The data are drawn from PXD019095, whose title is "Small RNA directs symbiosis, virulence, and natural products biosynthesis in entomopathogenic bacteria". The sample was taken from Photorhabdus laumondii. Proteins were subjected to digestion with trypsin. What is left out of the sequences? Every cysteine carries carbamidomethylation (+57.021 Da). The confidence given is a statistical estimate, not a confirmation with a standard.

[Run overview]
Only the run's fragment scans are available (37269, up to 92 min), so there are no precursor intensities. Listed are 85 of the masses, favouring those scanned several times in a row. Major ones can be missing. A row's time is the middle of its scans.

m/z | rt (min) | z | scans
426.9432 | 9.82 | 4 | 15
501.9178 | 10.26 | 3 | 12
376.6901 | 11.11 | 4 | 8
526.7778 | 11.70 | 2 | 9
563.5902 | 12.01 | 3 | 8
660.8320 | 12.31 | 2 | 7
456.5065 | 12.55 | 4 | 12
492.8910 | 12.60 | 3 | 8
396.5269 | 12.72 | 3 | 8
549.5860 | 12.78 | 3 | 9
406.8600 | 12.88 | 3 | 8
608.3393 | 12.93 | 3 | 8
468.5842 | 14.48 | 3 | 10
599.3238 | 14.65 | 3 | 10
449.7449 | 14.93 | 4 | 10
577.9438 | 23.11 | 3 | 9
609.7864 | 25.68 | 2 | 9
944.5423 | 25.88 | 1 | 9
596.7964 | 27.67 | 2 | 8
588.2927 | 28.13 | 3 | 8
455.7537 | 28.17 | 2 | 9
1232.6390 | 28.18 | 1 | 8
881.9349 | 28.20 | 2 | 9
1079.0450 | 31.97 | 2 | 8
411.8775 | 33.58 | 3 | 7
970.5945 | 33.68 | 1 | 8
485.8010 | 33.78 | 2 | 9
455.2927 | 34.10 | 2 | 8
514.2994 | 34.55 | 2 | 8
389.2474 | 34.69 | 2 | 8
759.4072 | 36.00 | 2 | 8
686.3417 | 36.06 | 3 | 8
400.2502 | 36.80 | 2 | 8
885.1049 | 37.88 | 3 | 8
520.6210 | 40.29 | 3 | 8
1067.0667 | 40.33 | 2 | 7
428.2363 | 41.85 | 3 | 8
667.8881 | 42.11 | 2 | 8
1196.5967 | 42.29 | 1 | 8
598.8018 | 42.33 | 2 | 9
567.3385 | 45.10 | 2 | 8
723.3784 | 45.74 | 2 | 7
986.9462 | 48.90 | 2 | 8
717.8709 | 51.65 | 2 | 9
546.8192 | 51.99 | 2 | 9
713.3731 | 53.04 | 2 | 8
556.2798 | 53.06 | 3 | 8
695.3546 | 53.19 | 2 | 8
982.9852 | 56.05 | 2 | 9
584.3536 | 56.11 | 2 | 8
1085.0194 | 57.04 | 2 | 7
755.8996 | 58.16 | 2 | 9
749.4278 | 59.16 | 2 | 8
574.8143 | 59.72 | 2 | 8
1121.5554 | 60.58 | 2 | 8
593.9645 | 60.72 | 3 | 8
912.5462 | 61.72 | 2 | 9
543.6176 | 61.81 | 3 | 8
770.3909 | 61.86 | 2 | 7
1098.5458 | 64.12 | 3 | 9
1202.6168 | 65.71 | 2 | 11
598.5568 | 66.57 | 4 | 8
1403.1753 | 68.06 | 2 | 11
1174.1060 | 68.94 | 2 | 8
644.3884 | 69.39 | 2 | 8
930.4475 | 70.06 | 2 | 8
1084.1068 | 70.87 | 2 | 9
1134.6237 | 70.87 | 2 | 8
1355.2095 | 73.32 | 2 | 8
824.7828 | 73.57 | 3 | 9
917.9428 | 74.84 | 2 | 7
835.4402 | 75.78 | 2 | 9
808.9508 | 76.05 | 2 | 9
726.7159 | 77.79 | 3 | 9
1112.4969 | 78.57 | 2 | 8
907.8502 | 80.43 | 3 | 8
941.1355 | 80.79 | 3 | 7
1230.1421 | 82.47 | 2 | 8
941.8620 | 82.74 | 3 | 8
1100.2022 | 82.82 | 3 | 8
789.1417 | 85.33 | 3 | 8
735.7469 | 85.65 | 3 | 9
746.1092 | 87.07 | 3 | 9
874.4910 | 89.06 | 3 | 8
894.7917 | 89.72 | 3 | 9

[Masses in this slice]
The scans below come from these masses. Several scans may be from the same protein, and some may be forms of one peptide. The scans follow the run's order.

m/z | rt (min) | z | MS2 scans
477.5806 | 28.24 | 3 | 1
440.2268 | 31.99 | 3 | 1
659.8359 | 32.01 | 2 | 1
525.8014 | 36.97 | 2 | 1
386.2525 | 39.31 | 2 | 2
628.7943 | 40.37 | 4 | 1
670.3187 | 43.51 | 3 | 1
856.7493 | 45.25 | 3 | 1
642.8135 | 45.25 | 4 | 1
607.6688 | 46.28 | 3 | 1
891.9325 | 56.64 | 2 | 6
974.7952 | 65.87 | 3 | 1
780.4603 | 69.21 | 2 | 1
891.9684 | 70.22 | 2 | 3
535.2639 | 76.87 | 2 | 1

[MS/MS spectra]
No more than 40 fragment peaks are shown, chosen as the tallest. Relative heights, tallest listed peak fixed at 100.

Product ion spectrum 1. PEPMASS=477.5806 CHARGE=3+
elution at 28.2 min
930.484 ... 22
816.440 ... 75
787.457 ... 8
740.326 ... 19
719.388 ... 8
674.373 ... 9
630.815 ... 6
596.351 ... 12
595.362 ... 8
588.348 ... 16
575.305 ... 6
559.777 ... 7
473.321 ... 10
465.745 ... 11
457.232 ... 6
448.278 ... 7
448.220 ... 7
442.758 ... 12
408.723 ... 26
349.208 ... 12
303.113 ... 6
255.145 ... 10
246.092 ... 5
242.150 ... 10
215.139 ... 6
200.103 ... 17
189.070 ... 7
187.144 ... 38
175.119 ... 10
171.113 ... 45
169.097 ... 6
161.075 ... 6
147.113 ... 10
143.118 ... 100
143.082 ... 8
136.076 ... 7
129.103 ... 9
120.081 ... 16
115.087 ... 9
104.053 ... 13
Best candidate: VSNAGADLDKDAVR (60%)
Protein: Uncharacterized protein (GPY51_19470, A0A6L9JW29), if the peptide is right
Assigned peaks: 175.119 y1+; 588.348 y5+; 816.440 y7+; 408.723 y7++; 457.232 y8-H2O++; 169.097 b2-H2O+; 200.103 int. AGA

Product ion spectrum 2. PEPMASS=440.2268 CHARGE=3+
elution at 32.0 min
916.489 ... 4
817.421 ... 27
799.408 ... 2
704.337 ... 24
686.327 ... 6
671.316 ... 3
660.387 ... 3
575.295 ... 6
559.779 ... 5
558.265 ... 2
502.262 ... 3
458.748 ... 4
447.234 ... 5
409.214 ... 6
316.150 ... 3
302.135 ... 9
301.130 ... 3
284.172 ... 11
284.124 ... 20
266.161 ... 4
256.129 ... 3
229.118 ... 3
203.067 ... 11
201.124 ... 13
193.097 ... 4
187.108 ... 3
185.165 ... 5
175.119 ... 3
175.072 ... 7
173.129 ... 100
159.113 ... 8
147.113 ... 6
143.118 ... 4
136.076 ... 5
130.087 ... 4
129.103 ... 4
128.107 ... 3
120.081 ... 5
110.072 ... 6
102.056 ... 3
Best candidate: SLDSVIEQYHK (99%)
Protein: Uridine kinase (udk, Q7N6J4)
Assigned peaks: 147.113 y1+; 284.172 y2+; 447.234 y3+; 575.295 y4+; 704.337 y5+; 817.421 y6+; 409.214 y6++; 916.489 y7+; 458.748 y7++; 559.779 y9++; 201.124 b2+; 316.150 b3+; 129.103 y1-H2O+; 130.087 y1-NH3+; 266.161 y2-H2O+; 558.265 y4-NH3+; 686.327 y5-H2O+; 799.408 y6-H2O+; 173.129 a2+; 159.113 int. SV-CO; 175.072 int. DS-CO; 187.108 int. SV; 203.067 int. DS; 229.118 int. LD; 284.124 int. DSV-H2O; 301.130 int. YH; 302.135 int. DSV; 102.056 E immonium; 110.072 H immonium; 136.076 Y immonium

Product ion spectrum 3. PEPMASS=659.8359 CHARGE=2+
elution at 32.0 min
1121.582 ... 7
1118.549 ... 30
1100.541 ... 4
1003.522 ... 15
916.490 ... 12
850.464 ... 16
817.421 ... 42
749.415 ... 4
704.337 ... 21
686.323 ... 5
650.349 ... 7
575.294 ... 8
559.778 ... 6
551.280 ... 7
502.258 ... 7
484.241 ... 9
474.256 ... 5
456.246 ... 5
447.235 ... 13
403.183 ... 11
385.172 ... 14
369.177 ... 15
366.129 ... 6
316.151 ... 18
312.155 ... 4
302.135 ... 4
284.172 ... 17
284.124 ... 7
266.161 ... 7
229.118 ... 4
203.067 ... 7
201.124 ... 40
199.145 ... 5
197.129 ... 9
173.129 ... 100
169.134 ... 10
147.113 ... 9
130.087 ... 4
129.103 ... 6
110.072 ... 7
Same neutral mass as scan 2, at another charge and at about the same time. The peaks in common include that scan's y1+, y2+, y3+, y4+, y5+, y6+, y7+ and y9++.
Best candidate: SLDSVIEQYHK (99%)
Protein: Uridine kinase (udk, Q7N6J4)
Assigned peaks: 147.113 y1+; 284.172 y2+; 447.235 y3+; 575.294 y4+; 704.337 y5+; 817.421 y6+; 916.490 y7+; 1003.522 y8+; 1118.549 y9+; 559.778 y9++; 201.124 b2+; 316.151 b3+; 403.183 b4+; 129.103 y1-H2O+; 130.087 y1-NH3+; 266.161 y2-H2O+; 686.323 y5-H2O+; 1100.541 y9-H2O+; 385.172 b4-H2O+; 484.241 b5-H2O+; 173.129 a2+; 203.067 int. DS; 229.118 int. LD; 284.124 int. DSV-H2O; 302.135 int. DSV; 110.072 H immonium

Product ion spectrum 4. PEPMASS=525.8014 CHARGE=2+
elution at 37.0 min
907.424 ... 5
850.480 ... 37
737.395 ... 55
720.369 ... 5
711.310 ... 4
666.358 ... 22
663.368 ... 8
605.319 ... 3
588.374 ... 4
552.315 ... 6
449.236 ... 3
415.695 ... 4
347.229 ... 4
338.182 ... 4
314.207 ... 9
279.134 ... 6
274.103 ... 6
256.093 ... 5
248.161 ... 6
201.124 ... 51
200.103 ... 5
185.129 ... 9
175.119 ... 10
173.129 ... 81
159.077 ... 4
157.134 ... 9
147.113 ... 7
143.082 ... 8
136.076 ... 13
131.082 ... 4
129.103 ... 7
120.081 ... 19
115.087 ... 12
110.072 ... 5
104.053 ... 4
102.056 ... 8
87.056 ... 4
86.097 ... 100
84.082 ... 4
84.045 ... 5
Best candidate: SLIANTLYR (99%)
Protein: Uridine kinase (udk, Q7N6J4)
Assigned peaks: 175.119 y1+; 338.182 y2+; 552.315 y4+; 666.358 y5+; 737.395 y6+; 850.480 y7+; 201.124 b2+; 314.207 b3+; 720.369 y6-NH3+; 173.129 a2+; 157.134 int. IA-CO; 185.129 int. IA; 86.097 L/I immonium; 87.056 N immonium; 136.076 Y immonium

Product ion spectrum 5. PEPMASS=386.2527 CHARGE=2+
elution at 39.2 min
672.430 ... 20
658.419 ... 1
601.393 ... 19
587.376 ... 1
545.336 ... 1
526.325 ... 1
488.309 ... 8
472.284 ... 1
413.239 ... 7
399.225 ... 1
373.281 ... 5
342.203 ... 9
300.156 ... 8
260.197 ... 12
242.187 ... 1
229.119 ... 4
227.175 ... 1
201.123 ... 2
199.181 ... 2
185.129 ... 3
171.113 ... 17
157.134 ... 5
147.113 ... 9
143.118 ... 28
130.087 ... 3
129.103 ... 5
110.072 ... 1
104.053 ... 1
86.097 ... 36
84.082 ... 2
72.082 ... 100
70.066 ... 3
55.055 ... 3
Best candidate: VAIDILK (99%)
Protein: Uridine kinase (udk, Q7N6J4)
Assigned peaks: 147.113 y1+; 260.197 y2+; 373.281 y3+; 488.309 y4+; 601.393 y5+; 672.430 y6+; 171.113 b2+; 399.225 b4+; 129.103 y1-H2O+; 130.087 y1-NH3+; 242.187 y2-H2O+; 143.118 a2+; 157.134 int. AI-CO; 185.129 int. AI; 199.181 int. IL-CO; 201.123 int. ID-CO; 227.175 int. IL; 229.119 int. ID; 300.156 int. AID; 342.203 int. IDI; 413.239 int. AIDI; 72.082 V immonium; 84.082 K-NH3 immonium; 86.097 L/I immonium

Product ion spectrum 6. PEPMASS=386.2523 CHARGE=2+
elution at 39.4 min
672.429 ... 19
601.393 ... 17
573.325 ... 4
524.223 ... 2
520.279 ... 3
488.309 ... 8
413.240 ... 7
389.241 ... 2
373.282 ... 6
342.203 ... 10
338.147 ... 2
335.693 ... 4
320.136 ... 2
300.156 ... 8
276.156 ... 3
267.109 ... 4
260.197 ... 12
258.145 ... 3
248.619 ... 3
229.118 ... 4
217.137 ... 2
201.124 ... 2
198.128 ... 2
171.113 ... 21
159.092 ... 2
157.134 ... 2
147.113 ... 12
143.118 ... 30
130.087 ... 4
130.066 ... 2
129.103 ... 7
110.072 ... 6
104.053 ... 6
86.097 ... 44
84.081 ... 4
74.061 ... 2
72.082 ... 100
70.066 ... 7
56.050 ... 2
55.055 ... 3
The same precursor as scan 5 and at about the same time. Shared peaks include scan 5's b2+, y1+, y2+, y3+, y4+, y5+ and y6+.
Best candidate: VAIDILK (99%)
Protein: Uridine kinase (udk, Q7N6J4)
Assigned peaks: 147.113 y1+; 260.197 y2+; 373.282 y3+; 488.309 y4+; 601.393 y5+; 672.429 y6+; 171.113 b2+; 129.103 y1-H2O+; 130.087 y1-NH3+; 143.118 a2+; 201.124 int. ID-CO; 229.118 int. ID; 300.156 int. AID; 342.203 int. IDI; 413.240 int. AIDI; 72.082 V immonium; 84.081 K-NH3 immonium; 86.097 L/I immonium

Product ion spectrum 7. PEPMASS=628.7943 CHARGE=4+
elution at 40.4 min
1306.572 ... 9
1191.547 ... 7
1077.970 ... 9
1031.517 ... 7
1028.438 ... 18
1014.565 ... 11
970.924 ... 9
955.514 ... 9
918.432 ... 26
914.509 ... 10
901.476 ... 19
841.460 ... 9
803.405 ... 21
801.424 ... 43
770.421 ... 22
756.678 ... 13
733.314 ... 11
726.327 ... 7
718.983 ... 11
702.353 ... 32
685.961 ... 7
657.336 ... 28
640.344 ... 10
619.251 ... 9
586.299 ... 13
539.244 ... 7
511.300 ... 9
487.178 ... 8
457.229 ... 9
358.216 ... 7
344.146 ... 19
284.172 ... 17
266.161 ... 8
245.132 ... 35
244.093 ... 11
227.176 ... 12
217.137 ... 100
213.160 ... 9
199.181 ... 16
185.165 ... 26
Best candidate: MLLVDSHCHLDCLDYENLHK (99%)
Protein: Metal-dependent hydrolase (GPY51_01500, A0A6L9JIJ0)
Assigned peaks: 284.172 y2+; 511.300 y4+; 640.344 y5+; 803.405 y6+; 918.432 y7+; 1031.517 y8+; 1191.547 y9+; 1306.572 y10+; 970.924 y15++; 1028.438 y16++; 685.961 y16+++; 1077.970 y17++; 718.983 y17+++; 756.678 y18+++; 245.132 b2+; 358.216 b3+; 266.161 y2-H2O+; 217.137 a2+; 185.165 int. LV-CO; 199.181 int. LL-CO; 213.160 int. LV; 227.176 int. LL; 244.093 int. EN

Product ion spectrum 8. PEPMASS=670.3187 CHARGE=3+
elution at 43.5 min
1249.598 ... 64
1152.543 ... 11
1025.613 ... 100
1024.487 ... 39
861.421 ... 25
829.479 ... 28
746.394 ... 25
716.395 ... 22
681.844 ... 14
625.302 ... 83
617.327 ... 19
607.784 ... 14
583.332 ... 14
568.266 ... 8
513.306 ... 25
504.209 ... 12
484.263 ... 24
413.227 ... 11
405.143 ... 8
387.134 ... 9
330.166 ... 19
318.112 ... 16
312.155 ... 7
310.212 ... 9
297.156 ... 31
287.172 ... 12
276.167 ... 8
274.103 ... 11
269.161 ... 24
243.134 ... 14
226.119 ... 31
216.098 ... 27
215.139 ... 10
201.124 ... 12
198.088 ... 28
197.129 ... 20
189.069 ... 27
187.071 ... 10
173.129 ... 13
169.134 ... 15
Best candidate: MGESIELPQYDYVAHTR (99%)
Protein: Uridine kinase (udk, Q7N6J4)
Assigned peaks: 276.167 y2+; 413.227 y3+; 484.263 y4+; 583.332 y5+; 746.394 y6+; 861.421 y7+; 1024.487 y8+; 1152.543 y9+; 1249.598 y10+; 625.302 y10++; 681.844 y11++; 189.069 b2+; 318.112 b3+; 405.143 b4+; 568.266 y9-NH3++; 387.134 b4-H2O+; 173.129 int. SI-CO; 187.071 int. GE; 201.124 int. SI; 215.139 int. IE-CO; 226.119 int. PQ; 243.134 int. IE; 274.103 int. GES; 312.155 int. ESI-H2O; 330.166 int. ESI; 504.209 int. PQYD
Probably co-isolated: GASVPVIVGNELGK/2 at m/z 670.38, with 216.098 b3+; 617.327 y6+; 716.395 y7+; 829.479 y8+; 1025.613 y10+

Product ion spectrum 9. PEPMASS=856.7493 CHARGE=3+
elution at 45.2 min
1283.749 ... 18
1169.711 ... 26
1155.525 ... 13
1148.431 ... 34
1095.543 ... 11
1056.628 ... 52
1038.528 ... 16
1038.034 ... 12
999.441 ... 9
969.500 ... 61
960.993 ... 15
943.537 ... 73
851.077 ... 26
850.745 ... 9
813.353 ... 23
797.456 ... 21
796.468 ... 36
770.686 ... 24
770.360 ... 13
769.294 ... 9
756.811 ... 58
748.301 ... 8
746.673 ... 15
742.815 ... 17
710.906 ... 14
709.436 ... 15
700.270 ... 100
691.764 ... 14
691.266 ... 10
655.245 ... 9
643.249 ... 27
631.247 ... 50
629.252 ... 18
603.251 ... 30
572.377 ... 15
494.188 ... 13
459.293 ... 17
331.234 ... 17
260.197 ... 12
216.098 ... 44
Best candidate: TNYDHPSSMDHNLLFSHLQALK (99%)
Protein: Uridine kinase (udk, Q7N6J4)
Assigned peaks: 260.197 y2+; 331.234 y3+; 459.293 y4+; 572.377 y5+; 709.436 y6+; 796.468 y7+; 943.537 y8+; 1056.628 y9+; 1169.711 y10+; 1283.749 y11+; 710.906 y12++; 969.500 y17++; 1038.034 y18++; 1095.543 y19++; 216.098 b2+; 494.188 b4+; 631.247 b5+; 1148.431 b10+; 643.249 b11++; 700.270 b12++; 756.811 b13++; 813.353 b14++; 960.993 y17-NH3++; 691.266 b12-H2O++; 691.764 b12-NH3++; 748.301 b13-NH3++; 603.251 a5+; 850.745 parent-H2O+++; 851.077 parent-NH3+++; 655.245 int. PSSMDH; 1038.528 y18++ 13C

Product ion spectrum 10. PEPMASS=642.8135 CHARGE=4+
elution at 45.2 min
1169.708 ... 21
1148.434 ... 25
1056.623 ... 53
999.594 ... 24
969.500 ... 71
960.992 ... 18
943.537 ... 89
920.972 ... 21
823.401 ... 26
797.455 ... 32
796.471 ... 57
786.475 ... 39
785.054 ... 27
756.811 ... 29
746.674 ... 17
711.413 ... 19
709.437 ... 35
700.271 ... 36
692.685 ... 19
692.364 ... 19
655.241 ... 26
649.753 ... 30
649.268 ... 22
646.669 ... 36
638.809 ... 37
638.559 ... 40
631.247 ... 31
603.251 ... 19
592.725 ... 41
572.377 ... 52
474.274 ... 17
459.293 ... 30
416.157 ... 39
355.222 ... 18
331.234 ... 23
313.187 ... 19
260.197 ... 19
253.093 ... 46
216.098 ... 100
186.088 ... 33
Same neutral mass as scan 9, at another charge and at about the same time. Recurring here: scan 9's y4+, y5+, y6+, y7+, y8+, y9+, y10+ and y17++.
Best candidate: TNYDHPSSMDHNLLFSHLQALK (99%)
Protein: Uridine kinase (udk, Q7N6J4)
Assigned peaks: 260.197 y2+; 331.234 y3+; 459.293 y4+; 572.377 y5+; 709.437 y6+; 355.222 y6++; 796.471 y7+; 943.537 y8+; 1056.623 y9+; 1169.708 y10+; 474.274 y12+++; 920.972 y16++; 969.500 y17++; 646.669 y17+++; 785.054 y20+++; 216.098 b2+; 631.247 b5+; 1148.434 b10+; 700.271 b12++; 756.811 b13++; 746.674 b19+++; 960.992 y17-NH3++; 603.251 a5+; 638.559 parent-NH3++++; 253.093 int. DH; 313.187 int. LQA; 416.157 int. YDH; 638.809 parent-NH3++++ 13C

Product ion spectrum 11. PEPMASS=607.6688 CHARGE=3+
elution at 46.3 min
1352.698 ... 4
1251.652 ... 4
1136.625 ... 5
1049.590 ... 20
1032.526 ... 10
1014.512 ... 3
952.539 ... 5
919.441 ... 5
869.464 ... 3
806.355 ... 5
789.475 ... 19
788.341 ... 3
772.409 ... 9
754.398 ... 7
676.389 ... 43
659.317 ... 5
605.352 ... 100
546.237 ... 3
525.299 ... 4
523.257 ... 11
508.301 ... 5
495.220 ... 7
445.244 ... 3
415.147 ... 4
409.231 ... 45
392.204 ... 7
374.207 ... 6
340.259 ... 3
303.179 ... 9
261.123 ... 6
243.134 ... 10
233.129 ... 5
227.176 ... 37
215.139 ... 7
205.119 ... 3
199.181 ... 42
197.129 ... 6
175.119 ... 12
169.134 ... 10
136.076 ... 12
Best candidate: ILIETDSPYLAPVPHR (99%)
Protein: Metal-dependent hydrolase (GPY51_01500, A0A6L9JIJ0)
Assigned peaks: 175.119 y1+; 409.231 y3+; 205.119 y3++; 508.301 y4+; 605.352 y5+; 303.179 y5++; 676.389 y6+; 789.475 y7+; 952.539 y8+; 1049.590 y9+; 525.299 y9++; 1136.625 y10+; 1251.652 y11+; 1352.698 y12+; 227.176 b2+; 340.259 b3+; 772.409 b7+; 869.464 b8+; 1032.526 b9+; 392.204 y3-NH3+; 754.398 b7-H2O+; 1014.512 b9-H2O+; 199.181 a2+; 169.134 int. PV-CO; 197.129 int. PV; 215.139 int. IE-CO; 233.129 int. PY-CO; 243.134 int. IE; 261.123 int. PY; 374.207 int. PYL; 445.244 int. PYLA; 136.076 Y immonium

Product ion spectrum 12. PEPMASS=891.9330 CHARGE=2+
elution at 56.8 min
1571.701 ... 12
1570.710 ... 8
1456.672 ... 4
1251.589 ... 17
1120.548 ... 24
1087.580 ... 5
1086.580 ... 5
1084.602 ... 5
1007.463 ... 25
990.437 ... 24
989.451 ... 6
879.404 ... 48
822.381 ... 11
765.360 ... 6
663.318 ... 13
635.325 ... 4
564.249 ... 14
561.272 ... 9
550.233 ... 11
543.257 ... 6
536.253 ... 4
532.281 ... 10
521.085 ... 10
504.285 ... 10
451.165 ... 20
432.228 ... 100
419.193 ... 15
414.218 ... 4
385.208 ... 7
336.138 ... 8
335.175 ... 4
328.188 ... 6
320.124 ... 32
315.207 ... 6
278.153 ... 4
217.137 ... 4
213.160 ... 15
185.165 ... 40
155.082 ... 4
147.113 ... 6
Best candidate: not identified

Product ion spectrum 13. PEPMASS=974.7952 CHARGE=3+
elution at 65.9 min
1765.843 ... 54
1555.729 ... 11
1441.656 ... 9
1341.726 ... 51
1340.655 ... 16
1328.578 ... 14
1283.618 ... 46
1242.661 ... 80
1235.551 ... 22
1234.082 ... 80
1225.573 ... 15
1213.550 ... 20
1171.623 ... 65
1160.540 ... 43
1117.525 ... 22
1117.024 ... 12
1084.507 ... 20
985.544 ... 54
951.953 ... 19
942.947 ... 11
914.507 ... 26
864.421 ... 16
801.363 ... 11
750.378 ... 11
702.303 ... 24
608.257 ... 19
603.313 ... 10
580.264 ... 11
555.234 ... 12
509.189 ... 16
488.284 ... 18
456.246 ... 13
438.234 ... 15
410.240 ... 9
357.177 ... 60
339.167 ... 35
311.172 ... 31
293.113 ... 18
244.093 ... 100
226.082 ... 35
Best candidate: ENIVFSCGIHPLNLDEGYNFDELAR (99%)
Protein: Metal-dependent hydrolase (GPY51_01500, A0A6L9JIJ0)
Assigned peaks: 488.284 y4+; 750.378 y6+; 864.421 y7+; 1084.507 y9+; 1213.550 y10+; 1328.578 y11+; 1441.656 y12+; 1765.843 y15+; 951.953 y16++; 1117.024 y19++; 1234.082 y21++; 1283.618 y22++; 244.093 b2+; 357.177 b3+; 456.246 b4+; 603.313 b5+; 1160.540 b20++; 942.947 y16-H2O++; 226.082 b2-H2O+; 339.167 b3-H2O+; 438.234 b4-H2O+; 1117.525 y19++ 13C
Probably co-isolated: YETDVVAWANEQAALLR/2 at m/z 974.99, with 293.113 b2+; 509.189 b4+; 608.257 b5+; 914.507 y8+; 985.544 y9+; 1171.623 y10+; 1242.661 y11+; 1341.726 y12+

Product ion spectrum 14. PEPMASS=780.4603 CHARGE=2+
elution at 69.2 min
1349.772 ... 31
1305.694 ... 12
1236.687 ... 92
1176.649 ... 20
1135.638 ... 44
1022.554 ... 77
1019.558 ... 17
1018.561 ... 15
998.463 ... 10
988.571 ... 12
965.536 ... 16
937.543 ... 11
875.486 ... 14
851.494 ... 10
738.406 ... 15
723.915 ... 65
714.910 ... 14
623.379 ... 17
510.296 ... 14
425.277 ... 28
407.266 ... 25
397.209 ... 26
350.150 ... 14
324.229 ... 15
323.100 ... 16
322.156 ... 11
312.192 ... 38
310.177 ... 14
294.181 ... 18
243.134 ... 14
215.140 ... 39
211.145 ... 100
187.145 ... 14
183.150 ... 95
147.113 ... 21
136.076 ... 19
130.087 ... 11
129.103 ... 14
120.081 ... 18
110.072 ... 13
Best candidate: IPITLGNIDLLSYK (99%)
Protein: Photorhabdus luminescens subsp. laumondii TTO1 complete genome segment 15/17 (plu4247, Q7MZN5)
Assigned peaks: 147.113 y1+; 310.177 y2+; 397.209 y3+; 510.296 y4+; 623.379 y5+; 738.406 y6+; 851.494 y7+; 965.536 y8+; 1022.554 y9+; 1135.638 y10+; 1236.687 y11+; 1349.772 y12+; 723.915 y13++; 211.145 b2+; 324.229 b3+; 425.277 b4+; 937.543 b9+; 129.103 y1-H2O+; 130.087 y1-NH3+; 714.910 y13-H2O++; 407.266 b4-H2O+; 183.150 a2+; 187.145 int. IT-CO; 215.140 int. IT; 294.181 int. PIT-H2O; 312.192 int. PIT; 136.076 Y immonium

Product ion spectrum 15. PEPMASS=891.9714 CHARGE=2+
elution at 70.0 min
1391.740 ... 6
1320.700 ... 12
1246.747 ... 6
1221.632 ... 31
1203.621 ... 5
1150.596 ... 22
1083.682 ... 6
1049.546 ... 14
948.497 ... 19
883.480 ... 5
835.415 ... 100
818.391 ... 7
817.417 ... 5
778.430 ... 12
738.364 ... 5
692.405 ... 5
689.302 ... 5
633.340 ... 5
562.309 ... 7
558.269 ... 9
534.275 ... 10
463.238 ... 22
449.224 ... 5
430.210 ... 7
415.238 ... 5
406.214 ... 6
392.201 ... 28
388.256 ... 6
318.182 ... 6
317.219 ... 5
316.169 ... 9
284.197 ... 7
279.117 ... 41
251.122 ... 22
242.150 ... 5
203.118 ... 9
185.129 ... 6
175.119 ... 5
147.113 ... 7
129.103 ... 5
Best candidate: FMLAVATTLPGFQQMK (99%)
Protein: Metal-dependent hydrolase (GPY51_01500, A0A6L9JIJ0)
Assigned peaks: 147.113 y1+; 406.214 y3+; 534.275 y4+; 738.364 y6+; 1049.546 y9+; 1150.596 y10+; 1221.632 y11+; 1320.700 y12+; 1391.740 y13+; 279.117 b2+; 392.201 b3+; 463.238 b4+; 562.309 b5+; 633.340 b6+; 129.103 y1-H2O+; 818.391 y7-NH3+; 1203.621 y11-H2O+; 251.122 a2+; 185.129 int. LA; 242.150 int. AVA; 284.197 int. LAV; 316.169 int. MLA; 415.238 int. MLAV; 430.210 int. PGFQ; 558.269 int. PGFQQ; 689.302 int. PGFQQM

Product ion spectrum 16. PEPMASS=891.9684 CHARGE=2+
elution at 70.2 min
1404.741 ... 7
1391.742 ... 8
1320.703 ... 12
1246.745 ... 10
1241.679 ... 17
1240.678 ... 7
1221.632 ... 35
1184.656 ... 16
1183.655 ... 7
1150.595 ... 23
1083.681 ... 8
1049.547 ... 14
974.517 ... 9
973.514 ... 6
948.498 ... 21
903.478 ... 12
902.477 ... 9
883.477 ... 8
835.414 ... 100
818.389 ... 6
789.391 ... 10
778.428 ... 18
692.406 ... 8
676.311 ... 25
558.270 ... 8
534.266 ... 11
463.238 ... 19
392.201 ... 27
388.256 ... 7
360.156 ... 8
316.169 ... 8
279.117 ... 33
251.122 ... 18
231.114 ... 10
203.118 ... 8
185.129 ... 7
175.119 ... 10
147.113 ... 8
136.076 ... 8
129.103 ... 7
The same precursor as scan 15 and at about the same time. Recurring here: scan 15's b4+, y1+, y4+, y9+, y10+, y11+, y12+ and y13+.
Best candidate: FMLAVATTLPGFQQMK (99%)
Protein: Metal-dependent hydrolase (GPY51_01500, A0A6L9JIJ0)
Assigned peaks: 147.113 y1+; 534.266 y4+; 1049.547 y9+; 1150.595 y10+; 1221.632 y11+; 1320.703 y12+; 1391.742 y13+; 279.117 b2+; 392.201 b3+; 463.238 b4+; 129.103 y1-H2O+; 818.389 y7-NH3+; 251.122 a2+; 185.129 int. LA; 316.169 int. MLA; 558.270 int. PGFQQ

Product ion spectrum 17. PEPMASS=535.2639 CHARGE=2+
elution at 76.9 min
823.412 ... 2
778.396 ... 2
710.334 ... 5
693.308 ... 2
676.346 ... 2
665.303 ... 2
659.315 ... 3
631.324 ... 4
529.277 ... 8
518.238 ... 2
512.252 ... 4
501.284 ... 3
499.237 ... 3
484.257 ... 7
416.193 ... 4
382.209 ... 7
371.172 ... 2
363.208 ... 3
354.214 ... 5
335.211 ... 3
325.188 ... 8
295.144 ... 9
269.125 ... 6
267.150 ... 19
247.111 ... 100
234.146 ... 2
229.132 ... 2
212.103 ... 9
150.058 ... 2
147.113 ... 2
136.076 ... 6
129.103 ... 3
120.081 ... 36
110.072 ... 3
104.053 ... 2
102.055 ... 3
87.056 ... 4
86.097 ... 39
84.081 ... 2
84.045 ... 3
Best candidate: unidentified

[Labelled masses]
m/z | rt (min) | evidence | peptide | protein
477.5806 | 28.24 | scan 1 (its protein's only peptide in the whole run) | VSNAGADLDKDAVR (uncertain) | Uncharacterized protein (A0A6L9JW29), if the peptide is right (rests on one peptide)
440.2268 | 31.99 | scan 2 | SLDSVIEQYHK | udk
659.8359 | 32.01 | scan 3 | SLDSVIEQYHK | udk
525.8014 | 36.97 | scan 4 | SLIANTLYR | udk
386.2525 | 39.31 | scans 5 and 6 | VAIDILK | udk
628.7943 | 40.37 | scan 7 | MLLVDSHCHLDCLDYENLHK | Metal-dependent hydrolase (A0A6L9JIJ0)
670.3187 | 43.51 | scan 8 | MGESIELPQYDYVAHTR | udk
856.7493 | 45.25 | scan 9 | TNYDHPSSMDHNLLFSHLQALK | udk
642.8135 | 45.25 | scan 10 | TNYDHPSSMDHNLLFSHLQALK | udk
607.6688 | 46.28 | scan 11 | ILIETDSPYLAPVPHR | Metal-dependent hydrolase (A0A6L9JIJ0)
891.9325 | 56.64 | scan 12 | not assigned | -
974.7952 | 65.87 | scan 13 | ENIVFSCGIHPLNLDEGYNFDELAR | Metal-dependent hydrolase (A0A6L9JIJ0)
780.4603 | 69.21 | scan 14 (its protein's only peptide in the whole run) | IPITLGNIDLLSYK | Photorhabdus luminescens subsp. laumondii TTO1 complete genome segment 15/17 (Q7MZN5) (rests on one peptide)
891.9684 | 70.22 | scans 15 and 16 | FMLAVATTLPGFQQMK | Metal-dependent hydrolase (A0A6L9JIJ0)
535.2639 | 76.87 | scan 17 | not assigned | -

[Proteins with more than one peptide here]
- Scans 2, 3, 4, 5, 6, 8, 9 and 10: 5 peptides of Uridine kinase (udk, Q7N6J4). These scans cover residues 22-30, 64-102, 160-170 and 199-205 of its 213 residues.
- Scans 7, 11, 13, 15 and 16: 4 peptides of Metal-dependent hydrolase (GPY51_01500, A0A6L9JIJ0). These scans cover residues 1-20, 36-51, 58-82 and 200-215 of its 261 residues.